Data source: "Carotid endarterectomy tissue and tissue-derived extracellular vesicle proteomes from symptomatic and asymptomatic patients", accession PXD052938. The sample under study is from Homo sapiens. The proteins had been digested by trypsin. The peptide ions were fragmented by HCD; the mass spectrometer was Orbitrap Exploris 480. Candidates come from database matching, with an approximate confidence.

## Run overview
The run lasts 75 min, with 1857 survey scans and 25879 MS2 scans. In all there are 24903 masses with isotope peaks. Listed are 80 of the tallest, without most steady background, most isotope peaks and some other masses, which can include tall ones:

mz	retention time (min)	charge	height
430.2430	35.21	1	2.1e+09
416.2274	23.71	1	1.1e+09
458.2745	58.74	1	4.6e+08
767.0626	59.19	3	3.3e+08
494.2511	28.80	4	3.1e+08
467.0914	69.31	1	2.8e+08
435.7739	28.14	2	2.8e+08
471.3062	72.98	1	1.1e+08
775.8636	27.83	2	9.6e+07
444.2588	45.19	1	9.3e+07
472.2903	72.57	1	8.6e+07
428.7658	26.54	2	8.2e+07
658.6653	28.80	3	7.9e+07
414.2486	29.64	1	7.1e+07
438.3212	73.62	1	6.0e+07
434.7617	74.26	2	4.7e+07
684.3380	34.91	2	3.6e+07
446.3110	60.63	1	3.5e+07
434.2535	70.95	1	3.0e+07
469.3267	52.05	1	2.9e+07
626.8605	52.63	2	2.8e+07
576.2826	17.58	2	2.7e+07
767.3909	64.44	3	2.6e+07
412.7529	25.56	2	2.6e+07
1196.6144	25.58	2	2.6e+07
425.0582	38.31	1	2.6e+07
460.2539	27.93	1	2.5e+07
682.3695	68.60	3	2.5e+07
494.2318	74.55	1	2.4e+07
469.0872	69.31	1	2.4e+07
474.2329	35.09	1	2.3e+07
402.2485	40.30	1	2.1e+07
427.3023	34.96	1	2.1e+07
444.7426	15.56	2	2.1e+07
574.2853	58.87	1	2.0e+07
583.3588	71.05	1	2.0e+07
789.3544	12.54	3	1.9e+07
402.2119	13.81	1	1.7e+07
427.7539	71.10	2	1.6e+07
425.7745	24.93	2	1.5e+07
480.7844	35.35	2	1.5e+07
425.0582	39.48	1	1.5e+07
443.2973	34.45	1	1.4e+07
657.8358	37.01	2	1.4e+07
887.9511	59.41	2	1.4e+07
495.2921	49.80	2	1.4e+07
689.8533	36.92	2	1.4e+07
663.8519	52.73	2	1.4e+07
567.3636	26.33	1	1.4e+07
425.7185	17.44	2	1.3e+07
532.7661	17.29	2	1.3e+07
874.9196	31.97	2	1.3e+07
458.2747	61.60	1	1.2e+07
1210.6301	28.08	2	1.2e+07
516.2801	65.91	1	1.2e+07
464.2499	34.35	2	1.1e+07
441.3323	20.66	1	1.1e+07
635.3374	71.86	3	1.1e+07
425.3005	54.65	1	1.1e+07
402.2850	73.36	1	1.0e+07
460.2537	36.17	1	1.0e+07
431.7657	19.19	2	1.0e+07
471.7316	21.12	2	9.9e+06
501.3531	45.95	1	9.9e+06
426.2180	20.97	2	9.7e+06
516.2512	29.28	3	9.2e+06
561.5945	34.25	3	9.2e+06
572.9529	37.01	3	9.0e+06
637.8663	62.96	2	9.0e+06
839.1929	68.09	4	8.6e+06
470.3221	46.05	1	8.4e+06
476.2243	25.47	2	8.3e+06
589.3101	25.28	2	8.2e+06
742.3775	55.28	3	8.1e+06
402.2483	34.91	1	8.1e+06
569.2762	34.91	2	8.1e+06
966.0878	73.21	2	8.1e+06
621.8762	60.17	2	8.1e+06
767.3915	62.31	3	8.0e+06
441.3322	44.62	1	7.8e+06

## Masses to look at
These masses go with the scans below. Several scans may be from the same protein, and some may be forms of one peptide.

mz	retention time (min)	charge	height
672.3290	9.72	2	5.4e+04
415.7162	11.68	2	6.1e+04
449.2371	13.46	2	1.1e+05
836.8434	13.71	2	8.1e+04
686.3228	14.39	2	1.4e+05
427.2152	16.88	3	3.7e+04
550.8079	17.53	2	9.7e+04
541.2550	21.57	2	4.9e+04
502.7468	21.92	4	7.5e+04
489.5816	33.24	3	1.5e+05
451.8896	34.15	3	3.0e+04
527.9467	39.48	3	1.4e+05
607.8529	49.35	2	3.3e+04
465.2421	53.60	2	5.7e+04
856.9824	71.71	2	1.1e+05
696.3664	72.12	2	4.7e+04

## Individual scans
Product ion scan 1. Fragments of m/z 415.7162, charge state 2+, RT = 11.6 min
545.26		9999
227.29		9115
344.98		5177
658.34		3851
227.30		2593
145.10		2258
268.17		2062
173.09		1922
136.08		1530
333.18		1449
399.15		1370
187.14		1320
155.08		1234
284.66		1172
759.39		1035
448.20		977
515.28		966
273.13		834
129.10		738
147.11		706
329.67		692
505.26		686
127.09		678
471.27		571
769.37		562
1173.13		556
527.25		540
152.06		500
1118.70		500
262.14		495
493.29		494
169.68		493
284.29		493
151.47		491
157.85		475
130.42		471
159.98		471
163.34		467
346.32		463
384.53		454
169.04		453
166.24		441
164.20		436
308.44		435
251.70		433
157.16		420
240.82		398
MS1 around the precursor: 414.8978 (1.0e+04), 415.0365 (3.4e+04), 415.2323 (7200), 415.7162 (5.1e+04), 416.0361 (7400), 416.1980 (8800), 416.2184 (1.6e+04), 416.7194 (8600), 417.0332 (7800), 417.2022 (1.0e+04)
ID: ATLPDADK
Est. probability: 0.99
Competing matches: none
From: Alpha-actinin-1 (ACTN1, P12814)
What each peak is:
129.10: y_1-H2O
145.10: a_2
147.11: y_1
155.08: b_2-H2O
173.09: b_2
262.14: y_2
268.17: b_3-H2O
273.13: y_5++
329.67: y_6++
333.18: y_3
399.15: int PDAD
448.20: y_4
527.25: y_5-H2O
545.26: y_5
658.34: y_6
759.39: y_7

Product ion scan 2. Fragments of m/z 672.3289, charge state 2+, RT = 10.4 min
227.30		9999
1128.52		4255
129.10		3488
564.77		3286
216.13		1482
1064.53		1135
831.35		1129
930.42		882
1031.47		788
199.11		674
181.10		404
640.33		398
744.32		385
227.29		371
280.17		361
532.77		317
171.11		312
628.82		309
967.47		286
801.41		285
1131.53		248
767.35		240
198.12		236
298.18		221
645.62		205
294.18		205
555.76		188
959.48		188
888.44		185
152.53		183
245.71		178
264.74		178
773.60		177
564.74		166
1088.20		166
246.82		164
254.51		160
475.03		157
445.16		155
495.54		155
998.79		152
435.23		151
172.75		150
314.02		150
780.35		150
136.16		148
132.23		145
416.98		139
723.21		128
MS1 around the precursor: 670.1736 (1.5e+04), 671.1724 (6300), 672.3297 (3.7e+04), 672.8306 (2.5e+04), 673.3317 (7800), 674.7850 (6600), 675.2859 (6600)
ID: SKPTVSSSM[Oxidation]EFK
Est. probability: 0.99
Competing matches: none
From: Apolipoprotein B-100 (APOB, P04114)
What each peak is:
129.10: y_1-H2O
198.12: b_2-H2O
199.11: b_2-NH3
216.13: b_2
280.17: int PTV-H2O
294.18: y_2
298.18: int PTV
532.77: y_10-CH4SO++
555.76: y_10-H2O++
564.77: y_10++
628.82: y_11++
640.33: parent-CH4SO++
744.32: y_6
767.35: y_7-CH4SO
831.35: y_7
930.42: y_8
967.47: y_9-CH4SO
1031.47: y_9
1064.53: y_10-CH4SO
1128.52: y_10

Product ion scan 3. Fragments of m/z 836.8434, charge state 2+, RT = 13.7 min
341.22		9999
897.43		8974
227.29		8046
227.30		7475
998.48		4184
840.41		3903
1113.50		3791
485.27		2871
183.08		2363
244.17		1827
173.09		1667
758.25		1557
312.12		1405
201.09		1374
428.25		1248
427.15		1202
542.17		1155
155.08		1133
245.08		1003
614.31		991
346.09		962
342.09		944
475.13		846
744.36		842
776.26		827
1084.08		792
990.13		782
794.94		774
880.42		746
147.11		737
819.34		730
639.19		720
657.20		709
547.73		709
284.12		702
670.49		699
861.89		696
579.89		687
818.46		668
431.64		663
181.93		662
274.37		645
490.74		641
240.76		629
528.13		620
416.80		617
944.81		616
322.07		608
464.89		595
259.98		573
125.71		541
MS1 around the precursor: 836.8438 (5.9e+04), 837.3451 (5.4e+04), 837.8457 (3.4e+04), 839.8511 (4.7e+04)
ID: EAEDDDTGPEEGSPPK
Est. probability: 0.99
Competing matches: none
From: Trans-Golgi network integral membrane protein 2 (TGOLN2, O43493)
What each peak is:
147.11: y_1
155.08: int GP
173.09: a_2
183.08: b_2-H2O
201.09: b_2
244.17: y_2
245.08: int ED
284.12: int GPE
312.12: b_3-H2O
341.22: y_3
346.09: int DDD
427.15: b_4-H2O
428.25: y_4
475.13: int EDDD
485.27: y_5
490.74: y_10-H2O++
542.17: b_5-H2O
614.31: y_6
657.20: b_6-H2O
758.25: b_7-H2O
776.26: b_7
840.41: y_8
897.43: y_9
998.48: y_10
1113.50: y_11

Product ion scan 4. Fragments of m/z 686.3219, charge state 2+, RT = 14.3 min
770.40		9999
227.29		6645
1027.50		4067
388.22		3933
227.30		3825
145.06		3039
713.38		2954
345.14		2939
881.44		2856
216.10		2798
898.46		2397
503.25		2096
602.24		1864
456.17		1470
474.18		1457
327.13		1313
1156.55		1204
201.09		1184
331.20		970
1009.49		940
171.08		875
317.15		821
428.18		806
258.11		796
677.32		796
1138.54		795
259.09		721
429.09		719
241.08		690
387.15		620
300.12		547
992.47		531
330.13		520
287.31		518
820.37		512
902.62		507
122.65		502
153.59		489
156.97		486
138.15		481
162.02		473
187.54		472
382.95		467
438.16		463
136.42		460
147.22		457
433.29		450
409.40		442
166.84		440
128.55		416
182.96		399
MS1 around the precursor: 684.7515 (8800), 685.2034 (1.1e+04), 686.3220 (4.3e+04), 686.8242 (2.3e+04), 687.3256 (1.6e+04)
ID: SGAEEQGPIDGPSK
Est. probability: 0.99
Competing matches: none
From: Trans-Golgi network integral membrane protein 2 (TGOLN2, O43493)
What each peak is:
145.06: b_2
201.09: int AE
216.10: b_3
241.08: int EE-H2O
258.11: int EQ
259.09: int EE
317.15: a_4
327.13: b_4-H2O
330.13: int AEE
331.20: y_3
345.14: b_4
387.15: int EEQ
388.22: y_4
456.17: b_5-H2O
474.18: b_5
503.25: y_5
602.24: b_6
677.32: parent-H2O++
713.38: y_7
770.40: y_8
881.44: y_9-NH3
898.46: y_9
1009.49: y_10-H2O
1027.50: y_10
1138.54: y_11-H2O
1156.55: y_11

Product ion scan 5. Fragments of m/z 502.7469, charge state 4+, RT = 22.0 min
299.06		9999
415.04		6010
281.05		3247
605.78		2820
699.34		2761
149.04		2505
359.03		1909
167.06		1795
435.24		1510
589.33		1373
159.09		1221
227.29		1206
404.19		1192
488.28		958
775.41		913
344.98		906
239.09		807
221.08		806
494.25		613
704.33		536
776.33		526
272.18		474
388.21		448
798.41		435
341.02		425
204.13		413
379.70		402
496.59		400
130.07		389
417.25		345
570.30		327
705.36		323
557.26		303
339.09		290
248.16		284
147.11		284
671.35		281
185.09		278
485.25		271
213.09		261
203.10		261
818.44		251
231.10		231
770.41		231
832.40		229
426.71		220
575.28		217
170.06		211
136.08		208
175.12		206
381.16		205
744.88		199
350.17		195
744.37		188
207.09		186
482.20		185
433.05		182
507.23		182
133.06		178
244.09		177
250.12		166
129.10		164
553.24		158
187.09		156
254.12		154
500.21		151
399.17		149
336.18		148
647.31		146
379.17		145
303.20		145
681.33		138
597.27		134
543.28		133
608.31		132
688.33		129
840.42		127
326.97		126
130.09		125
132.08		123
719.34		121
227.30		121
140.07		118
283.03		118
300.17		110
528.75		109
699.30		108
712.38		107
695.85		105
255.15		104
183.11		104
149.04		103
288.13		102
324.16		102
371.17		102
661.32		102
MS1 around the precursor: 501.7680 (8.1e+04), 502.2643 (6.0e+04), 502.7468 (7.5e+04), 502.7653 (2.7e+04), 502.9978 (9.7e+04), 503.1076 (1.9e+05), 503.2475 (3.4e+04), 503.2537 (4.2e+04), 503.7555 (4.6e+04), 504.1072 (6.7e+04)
ID: ERGLGGEVPGSHQGPDPYR
Est. probability: 0.99
Competing matches: none
From: Transmembrane protein 205 (TMEM205, Q6UW68)
What each peak is:
136.08: immonium Y
175.12: y_1
324.16: y_5++
350.17: b_7++
404.19: y_11+++
435.24: y_3
528.75: y_9++
557.26: y_10++
570.30: b_6
597.27: y_11-NH3++
605.78: y_11++
647.31: y_5
671.35: a_7
681.33: b_14++
699.34: b_7
704.33: y_6
770.41: a_8
798.41: b_8
832.40: y_7
Further peaks fit a co-eluting peptide: ETWTANVGK [z=2] - y_1 147.11, y_2 204.13, b_2 231.10, y_3 303.20, y_4 417.25, y_5 488.28, y_6 589.33, y_7 775.41

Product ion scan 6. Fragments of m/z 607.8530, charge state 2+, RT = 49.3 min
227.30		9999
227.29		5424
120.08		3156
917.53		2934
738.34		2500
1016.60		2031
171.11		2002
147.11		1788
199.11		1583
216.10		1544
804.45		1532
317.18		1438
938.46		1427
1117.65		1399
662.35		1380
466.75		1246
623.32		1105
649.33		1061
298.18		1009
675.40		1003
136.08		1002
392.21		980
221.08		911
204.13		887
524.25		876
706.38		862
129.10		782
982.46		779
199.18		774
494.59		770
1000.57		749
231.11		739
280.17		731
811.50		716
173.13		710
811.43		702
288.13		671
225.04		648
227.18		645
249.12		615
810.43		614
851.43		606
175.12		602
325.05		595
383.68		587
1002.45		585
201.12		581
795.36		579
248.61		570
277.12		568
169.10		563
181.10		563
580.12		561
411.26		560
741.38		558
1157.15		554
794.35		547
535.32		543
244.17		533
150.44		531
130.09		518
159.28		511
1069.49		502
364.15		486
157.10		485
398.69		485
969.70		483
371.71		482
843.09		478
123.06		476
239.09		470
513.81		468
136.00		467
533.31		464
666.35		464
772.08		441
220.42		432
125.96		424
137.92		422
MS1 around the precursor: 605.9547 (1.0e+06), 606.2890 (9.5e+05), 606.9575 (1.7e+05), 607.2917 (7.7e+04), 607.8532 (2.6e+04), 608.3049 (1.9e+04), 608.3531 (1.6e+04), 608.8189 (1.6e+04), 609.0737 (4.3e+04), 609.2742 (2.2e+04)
ID: PTVLELGITGSK
Est. probability: 0.99
Competing matches: none
From: Serum paraoxonase/arylesterase 1 (PON1, P27169)
What each peak is:
129.10: y_1-H2O
130.09: y_1-NH3
147.11: y_1
171.11: a_2
181.10: b_2-H2O
199.11: b_2
280.17: b_3-H2O
298.18: b_3
392.21: y_4
411.26: b_4
675.40: y_7
804.45: y_8
917.53: y_9
1016.60: y_10
1117.65: y_11

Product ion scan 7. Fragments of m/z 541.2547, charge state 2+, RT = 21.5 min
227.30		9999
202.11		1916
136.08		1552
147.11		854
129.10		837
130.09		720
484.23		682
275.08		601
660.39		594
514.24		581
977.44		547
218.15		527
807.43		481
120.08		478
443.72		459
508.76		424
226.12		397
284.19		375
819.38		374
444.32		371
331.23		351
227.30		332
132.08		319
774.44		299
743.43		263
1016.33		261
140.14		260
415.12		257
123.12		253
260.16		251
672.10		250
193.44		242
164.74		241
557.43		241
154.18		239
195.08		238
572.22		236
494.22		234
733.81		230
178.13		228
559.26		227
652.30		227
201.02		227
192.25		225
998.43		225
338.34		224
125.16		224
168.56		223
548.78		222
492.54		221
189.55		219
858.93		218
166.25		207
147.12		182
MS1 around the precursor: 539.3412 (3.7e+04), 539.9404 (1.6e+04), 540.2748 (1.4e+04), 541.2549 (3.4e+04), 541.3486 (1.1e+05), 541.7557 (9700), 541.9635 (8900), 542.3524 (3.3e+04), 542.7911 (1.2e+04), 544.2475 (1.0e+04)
ID: NC[Carbamidomethyl]M[Oxidation]TDLLAK
Est. probability: 0.99
Competing matches: none
From: Receptor expression-enhancing protein 5 (REEP5, Q00765)
What each peak is:
129.10: y_1-H2O
130.09: y_1-NH3
147.11: y_1
218.15: y_2
275.08: b_2
331.23: y_3
444.32: y_4
484.23: y_8++
660.39: y_6
743.43: y_7-CH4SO
807.43: y_7

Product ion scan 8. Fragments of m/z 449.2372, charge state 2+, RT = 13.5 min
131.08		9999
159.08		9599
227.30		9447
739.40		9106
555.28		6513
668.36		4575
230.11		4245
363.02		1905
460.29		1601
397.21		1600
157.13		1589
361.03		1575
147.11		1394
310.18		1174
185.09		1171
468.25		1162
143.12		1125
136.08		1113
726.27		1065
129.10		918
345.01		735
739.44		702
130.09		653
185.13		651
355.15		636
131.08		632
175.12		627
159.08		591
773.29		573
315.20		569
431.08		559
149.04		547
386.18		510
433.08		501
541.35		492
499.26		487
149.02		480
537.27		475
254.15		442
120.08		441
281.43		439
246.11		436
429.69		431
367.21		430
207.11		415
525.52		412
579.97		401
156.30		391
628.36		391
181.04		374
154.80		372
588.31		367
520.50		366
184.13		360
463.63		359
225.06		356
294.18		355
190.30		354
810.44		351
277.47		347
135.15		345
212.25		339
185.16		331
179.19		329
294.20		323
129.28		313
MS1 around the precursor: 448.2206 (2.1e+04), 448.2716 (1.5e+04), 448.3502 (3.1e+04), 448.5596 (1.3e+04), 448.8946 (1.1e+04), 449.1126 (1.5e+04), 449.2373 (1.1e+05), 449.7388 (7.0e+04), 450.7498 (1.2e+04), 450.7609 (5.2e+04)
ID: SAALSASYK
Est. probability: 0.99
Competing matches: none
From: Apolipoprotein B-100 (APOB, P04114)
What each peak is:
129.10: y_1-H2O
130.09: y_1-NH3
131.08: a_2
136.08: immonium Y
147.11: y_1
157.13: int AL-CO
159.08: b_2
185.13: int AL
230.11: b_3
246.11: int SAS
310.18: y_2
397.21: y_3
468.25: y_4
537.27: y_5-H2O
555.28: y_5
668.36: y_6
739.40: y_7
810.44: y_8

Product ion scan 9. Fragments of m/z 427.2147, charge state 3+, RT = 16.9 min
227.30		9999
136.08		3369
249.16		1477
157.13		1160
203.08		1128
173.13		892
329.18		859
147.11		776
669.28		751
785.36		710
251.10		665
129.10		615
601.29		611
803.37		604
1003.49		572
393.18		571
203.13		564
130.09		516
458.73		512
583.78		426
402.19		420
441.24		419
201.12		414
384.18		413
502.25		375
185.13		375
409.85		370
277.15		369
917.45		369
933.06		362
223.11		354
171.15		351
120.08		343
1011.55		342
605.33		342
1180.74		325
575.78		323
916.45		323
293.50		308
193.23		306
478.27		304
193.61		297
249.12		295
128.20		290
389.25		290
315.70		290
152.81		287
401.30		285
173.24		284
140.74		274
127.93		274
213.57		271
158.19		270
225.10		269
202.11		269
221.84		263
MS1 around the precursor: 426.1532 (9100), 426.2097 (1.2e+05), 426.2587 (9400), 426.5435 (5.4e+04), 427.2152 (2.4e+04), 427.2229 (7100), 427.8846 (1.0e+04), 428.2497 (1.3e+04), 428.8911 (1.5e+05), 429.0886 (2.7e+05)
ID: IYSLW[Oxidation]EHSTK
Est. probability: 0.75
Competing matches: none
From: Apolipoprotein B-100 (APOB, P04114), if the peptide is right
What each peak is:
129.10: y_1-H2O
130.09: y_1-NH3
136.08: immonium Y
147.11: y_1
249.16: a_2
277.15: b_2
393.18: y_6-H2O++
402.19: y_6++
458.73: y_7++
502.25: y_8++
583.78: y_9++
601.29: y_5
785.36: y_6-H2O
803.37: y_6
916.45: y_7
917.45: y_7 13C
1003.49: y_8

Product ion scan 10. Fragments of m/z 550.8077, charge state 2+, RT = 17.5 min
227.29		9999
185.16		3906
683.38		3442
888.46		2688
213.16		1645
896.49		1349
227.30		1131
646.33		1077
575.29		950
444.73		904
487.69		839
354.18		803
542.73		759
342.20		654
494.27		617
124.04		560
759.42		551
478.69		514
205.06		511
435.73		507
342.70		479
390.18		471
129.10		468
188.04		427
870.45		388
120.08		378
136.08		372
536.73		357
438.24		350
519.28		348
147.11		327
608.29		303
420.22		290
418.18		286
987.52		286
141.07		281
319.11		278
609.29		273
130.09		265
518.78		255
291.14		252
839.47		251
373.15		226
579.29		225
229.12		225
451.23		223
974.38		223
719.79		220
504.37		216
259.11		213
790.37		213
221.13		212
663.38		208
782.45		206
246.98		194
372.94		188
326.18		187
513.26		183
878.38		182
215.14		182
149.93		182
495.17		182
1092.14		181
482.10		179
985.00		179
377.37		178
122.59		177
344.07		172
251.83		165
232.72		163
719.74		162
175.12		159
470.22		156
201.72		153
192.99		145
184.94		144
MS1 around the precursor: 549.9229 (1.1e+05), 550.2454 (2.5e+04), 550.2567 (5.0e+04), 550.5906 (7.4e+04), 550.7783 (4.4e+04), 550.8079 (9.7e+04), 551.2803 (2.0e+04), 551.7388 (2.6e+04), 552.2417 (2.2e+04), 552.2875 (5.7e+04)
ID: LVELAHQYK
Est. probability: 0.99
Competing matches: none
From: Apolipoprotein B-100 (APOB, P04114)
What each peak is:
129.10: y_1-H2O
130.09: y_1-NH3
136.08: immonium Y
147.11: y_1
185.16: a_2
213.16: b_2
342.20: b_3
420.22: y_3-H2O
435.73: y_7-H2O++
438.24: y_3
444.73: y_7++
451.23: int ELAH
494.27: y_8++
575.29: y_4
646.33: y_5
663.38: b_6
759.42: y_6
870.45: y_7-H2O
888.46: y_7
987.52: y_8

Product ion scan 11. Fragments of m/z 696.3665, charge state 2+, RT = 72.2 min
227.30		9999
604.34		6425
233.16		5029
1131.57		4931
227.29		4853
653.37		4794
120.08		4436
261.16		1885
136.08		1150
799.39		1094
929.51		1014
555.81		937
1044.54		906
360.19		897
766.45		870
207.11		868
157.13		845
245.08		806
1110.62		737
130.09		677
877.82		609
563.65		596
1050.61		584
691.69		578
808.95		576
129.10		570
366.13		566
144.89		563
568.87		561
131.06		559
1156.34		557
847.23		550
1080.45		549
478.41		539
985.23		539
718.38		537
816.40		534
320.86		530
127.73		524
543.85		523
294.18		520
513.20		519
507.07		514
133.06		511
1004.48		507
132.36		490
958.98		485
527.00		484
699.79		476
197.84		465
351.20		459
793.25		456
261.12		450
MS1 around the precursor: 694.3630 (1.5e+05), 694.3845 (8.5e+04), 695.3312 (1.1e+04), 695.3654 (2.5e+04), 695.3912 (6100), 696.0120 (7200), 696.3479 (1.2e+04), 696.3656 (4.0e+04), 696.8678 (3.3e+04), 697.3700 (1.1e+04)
ID: IFSDYIPYVFK
Est. probability: 0.99
Competing matches: none
From: Apolipoprotein B-100 (APOB, P04114)
What each peak is:
120.08: immonium F
129.10: y_1-H2O
130.09: y_1-NH3
136.08: immonium Y
233.16: a_2
261.16: b_2
294.18: y_2
360.19: int PYV
366.13: int SDY
513.20: int FSDY
653.37: y_5
766.45: y_6
929.51: y_7
1044.54: y_8
1131.57: y_9

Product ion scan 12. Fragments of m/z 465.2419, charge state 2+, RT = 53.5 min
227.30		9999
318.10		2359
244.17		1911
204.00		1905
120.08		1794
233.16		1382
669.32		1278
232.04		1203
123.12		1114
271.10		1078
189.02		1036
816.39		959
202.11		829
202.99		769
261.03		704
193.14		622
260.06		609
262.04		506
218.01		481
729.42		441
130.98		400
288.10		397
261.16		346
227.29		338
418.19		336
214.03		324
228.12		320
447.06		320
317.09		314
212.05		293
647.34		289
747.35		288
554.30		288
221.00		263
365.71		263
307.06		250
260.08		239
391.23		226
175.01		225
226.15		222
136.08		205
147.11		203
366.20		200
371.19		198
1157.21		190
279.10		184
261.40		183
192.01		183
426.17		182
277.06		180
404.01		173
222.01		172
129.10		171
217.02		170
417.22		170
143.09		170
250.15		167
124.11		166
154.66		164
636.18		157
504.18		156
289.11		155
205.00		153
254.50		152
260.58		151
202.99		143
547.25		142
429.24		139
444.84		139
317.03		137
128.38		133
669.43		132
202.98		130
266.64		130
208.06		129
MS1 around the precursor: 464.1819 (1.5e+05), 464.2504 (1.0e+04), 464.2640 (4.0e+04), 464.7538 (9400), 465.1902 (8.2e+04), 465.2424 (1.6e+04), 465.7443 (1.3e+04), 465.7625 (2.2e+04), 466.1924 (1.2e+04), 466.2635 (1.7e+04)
ID: LFDYFPK
Est. probability: 0.99
Competing matches: none
From: Cytochrome c1, heme protein, mitochondrial (CYC1, P08574)
What each peak is:
120.08: immonium F
129.10: y_1-H2O
136.08: immonium Y
147.11: y_1
226.15: y_2-H2O
233.16: a_2
244.17: y_2
261.16: b_2
391.23: y_3
426.17: int FDY
554.30: y_4
669.32: y_5
816.39: y_6

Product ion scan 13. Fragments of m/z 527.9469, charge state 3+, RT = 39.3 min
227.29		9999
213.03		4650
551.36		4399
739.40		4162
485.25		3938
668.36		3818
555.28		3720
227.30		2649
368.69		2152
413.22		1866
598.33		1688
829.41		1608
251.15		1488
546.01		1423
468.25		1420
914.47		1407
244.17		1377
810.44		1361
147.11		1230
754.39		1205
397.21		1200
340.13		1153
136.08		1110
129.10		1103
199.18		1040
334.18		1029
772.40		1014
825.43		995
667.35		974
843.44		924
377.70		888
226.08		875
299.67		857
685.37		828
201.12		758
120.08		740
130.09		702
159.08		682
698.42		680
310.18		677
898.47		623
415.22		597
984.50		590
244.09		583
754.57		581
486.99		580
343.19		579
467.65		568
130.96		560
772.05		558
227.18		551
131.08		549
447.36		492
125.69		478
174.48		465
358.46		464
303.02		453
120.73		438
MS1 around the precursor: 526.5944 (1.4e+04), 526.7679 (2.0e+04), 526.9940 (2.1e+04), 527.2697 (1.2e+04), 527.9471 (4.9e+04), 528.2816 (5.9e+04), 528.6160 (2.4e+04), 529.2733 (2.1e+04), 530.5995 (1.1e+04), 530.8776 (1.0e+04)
Relative to scan 8, the neutral mass is about 684.36 Da heavier. Recurring here: scan 8's y_1, y_2, y_3, y_4, y_5, y_6, y_7 and y_8. Moved by the same mass: scan 8's b_2 to 843.44 (b_8 here), b_3 to 914.47 (b_9 here).
ID: HIYAISSAALSASYK
Est. probability: 0.99
Competing matches: none
From: Apolipoprotein B-100 (APOB, P04114)
What each peak is:
129.10: y_1-H2O
130.09: y_1-NH3
131.08: int SA-CO
136.08: immonium Y
147.11: y_1
159.08: int SA
201.12: int IS
251.15: b_2
299.67: b_5++
310.18: y_2
334.18: b_6-H2O++
343.19: b_6++
377.70: b_7-H2O++
397.21: y_3
413.22: b_8-H2O++
468.25: y_4
485.25: b_4
555.28: y_5
598.33: b_5
667.35: b_6-H2O
668.36: y_6
685.37: b_6
739.40: y_7
754.39: b_7-H2O
772.40: b_7
810.44: y_8
825.43: b_8-H2O
843.44: b_8
914.47: b_9
984.50: y_10

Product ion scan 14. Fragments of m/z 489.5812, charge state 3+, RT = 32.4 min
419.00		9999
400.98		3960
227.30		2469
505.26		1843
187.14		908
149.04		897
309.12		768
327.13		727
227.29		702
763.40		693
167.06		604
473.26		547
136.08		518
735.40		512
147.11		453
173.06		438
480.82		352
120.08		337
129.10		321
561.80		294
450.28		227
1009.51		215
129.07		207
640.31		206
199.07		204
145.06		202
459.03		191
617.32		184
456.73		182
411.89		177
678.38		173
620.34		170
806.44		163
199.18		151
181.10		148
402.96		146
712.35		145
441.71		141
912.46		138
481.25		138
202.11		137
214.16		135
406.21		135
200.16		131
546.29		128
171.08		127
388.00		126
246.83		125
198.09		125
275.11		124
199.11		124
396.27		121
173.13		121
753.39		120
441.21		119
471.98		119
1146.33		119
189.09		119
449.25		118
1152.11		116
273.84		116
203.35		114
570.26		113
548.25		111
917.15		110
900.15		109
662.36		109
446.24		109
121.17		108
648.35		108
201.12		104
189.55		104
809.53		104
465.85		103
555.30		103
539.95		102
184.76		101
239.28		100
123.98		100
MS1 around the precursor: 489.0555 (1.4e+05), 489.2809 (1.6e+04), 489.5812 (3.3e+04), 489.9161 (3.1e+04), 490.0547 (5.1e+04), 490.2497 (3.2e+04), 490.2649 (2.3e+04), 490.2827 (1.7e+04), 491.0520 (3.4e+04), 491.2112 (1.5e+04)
ID: ESQLPTVM[Oxidation]DFRK
Est. probability: 0.90
Competing matches: none
From: Apolipoprotein B-100 (APOB, P04114)
What each peak is:
120.08: immonium F
129.10: y_1-H2O
147.11: y_1
189.09: a_2
199.07: b_2-H2O
327.13: b_3-H2O
406.21: y_6++
450.28: y_3
456.73: y_7++
473.26: y_8-CH4SO++
505.26: y_8++
561.80: y_9++
617.32: y_10-NH3++
648.35: y_5-CH4SO
712.35: y_5
912.46: y_7
1009.51: y_8

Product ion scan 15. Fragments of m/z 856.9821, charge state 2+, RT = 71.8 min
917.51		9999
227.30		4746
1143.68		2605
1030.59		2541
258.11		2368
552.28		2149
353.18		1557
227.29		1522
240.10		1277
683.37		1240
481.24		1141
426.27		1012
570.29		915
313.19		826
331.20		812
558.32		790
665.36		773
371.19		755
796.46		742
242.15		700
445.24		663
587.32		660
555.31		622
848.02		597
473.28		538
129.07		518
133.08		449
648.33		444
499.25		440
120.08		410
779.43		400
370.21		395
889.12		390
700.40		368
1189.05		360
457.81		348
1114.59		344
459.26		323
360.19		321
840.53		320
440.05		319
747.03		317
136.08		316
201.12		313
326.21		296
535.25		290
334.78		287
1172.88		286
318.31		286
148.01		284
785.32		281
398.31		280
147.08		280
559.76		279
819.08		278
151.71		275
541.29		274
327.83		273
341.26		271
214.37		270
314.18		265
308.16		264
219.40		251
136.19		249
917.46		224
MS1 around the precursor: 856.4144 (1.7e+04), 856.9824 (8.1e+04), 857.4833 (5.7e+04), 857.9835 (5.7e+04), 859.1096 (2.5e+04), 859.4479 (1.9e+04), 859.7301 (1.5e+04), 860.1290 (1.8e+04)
ID: EQLQALIPYVLNPSK
Est. probability: 0.99
Competing matches: none
From: Atlastin-3 (ATL3, Q6DD88)
What each peak is:
136.08: immonium Y
240.10: b_2-H2O
242.15: int QL
258.11: b_2
313.19: y_3-H2O
331.20: y_3
353.18: b_3-H2O
360.19: int PYV
370.21: int QLQ
371.19: b_3
426.27: int LQAL
445.24: y_4
459.26: y_8++
473.28: int IPYV
481.24: b_4-H2O
499.25: b_4
541.29: y_5-NH3
552.28: b_5-H2O
558.32: y_5
570.29: b_5
587.32: int PYVLN
665.36: b_6-H2O
683.37: b_6
779.43: b_7-NH3
796.46: b_7
917.51: y_8
1030.59: y_9
1143.68: y_10

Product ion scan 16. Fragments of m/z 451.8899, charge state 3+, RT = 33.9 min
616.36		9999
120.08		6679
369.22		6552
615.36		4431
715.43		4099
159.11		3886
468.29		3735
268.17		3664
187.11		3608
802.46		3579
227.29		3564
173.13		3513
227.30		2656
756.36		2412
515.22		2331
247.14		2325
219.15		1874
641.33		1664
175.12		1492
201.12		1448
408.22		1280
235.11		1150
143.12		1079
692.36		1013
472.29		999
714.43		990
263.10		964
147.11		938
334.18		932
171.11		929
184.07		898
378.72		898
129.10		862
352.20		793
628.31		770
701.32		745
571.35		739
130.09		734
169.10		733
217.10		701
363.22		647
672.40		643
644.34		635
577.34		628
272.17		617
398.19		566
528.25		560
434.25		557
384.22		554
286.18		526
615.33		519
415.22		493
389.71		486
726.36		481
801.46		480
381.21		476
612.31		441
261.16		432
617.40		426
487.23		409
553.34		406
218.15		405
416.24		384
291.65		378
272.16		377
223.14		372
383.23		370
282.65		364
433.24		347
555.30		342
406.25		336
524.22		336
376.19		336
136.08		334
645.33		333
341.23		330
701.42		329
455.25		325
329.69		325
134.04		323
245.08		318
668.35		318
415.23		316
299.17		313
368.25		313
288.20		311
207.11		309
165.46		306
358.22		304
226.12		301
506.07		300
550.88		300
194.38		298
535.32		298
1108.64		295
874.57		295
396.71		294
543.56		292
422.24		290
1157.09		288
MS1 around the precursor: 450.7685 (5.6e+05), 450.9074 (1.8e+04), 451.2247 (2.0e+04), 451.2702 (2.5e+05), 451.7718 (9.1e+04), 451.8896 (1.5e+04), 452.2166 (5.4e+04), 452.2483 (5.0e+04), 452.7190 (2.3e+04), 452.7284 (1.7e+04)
ID: NRDELNGFFNK
Est. probability: 0.90
Competing matches: none
From: Thromboxane-A synthase (TBXAS1, P24557)
What each peak is:
120.08: immonium F
129.10: y_1-H2O
130.09: y_1-NH3
147.11: y_1
261.16: y_2
408.22: y_3
487.23: a_4
515.22: b_4
555.30: y_4
612.31: y_5
628.31: b_5
726.36: y_6
Further peaks fit a co-eluting peptide: VSVFVPPR [z=2] - y_1 175.12, b_2 187.11, y_2 272.17, b_3 286.18, y_3 369.22, b_4 433.24, y_4 468.29, y_5 615.36, y_6 714.43, y_7 801.46

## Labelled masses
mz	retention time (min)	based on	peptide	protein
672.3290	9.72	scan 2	SKPTVSSSM[Oxidation]EFK	APOB
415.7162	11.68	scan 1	ATLPDADK	ACTN1
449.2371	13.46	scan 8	SAALSASYK	APOB
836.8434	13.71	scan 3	EAEDDDTGPEEGSPPK	TGOLN2
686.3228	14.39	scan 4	SGAEEQGPIDGPSK	TGOLN2
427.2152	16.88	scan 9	IYSLW[Oxidation]EHSTK (uncertain)	APOB, if the peptide is right
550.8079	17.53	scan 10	LVELAHQYK	APOB
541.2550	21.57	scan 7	NC[Carbamidomethyl]M[Oxidation]TDLLAK	REEP5
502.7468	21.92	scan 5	ERGLGGEVPGSHQGPDPYR	TMEM205
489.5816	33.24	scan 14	ESQLPTVM[Oxidation]DFRK	APOB
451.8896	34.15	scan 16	NRDELNGFFNK	TBXAS1
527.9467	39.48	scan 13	HIYAISSAALSASYK	APOB
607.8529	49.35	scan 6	PTVLELGITGSK	PON1
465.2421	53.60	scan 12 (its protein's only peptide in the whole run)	LFDYFPK	CYC1 (rests on one peptide)
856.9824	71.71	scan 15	EQLQALIPYVLNPSK	ATL3
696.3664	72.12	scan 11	IFSDYIPYVFK	APOB

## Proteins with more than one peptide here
- Scans 2, 8, 10, 11, 13 and 14: 6 peptides of Apolipoprotein B-100 (APOB, P04114). These scans cover residues 621-632, 1838-1852, 2361-2369, 3450-3461 and 4336-4346 of its 4563 residues. Scan 9 may belong here too.
- Scans 3 and 4: 2 peptides of Trans-Golgi network integral membrane protein 2 (TGOLN2, O43493). These scans cover residues 224-237 and 325-340 of its 437 residues.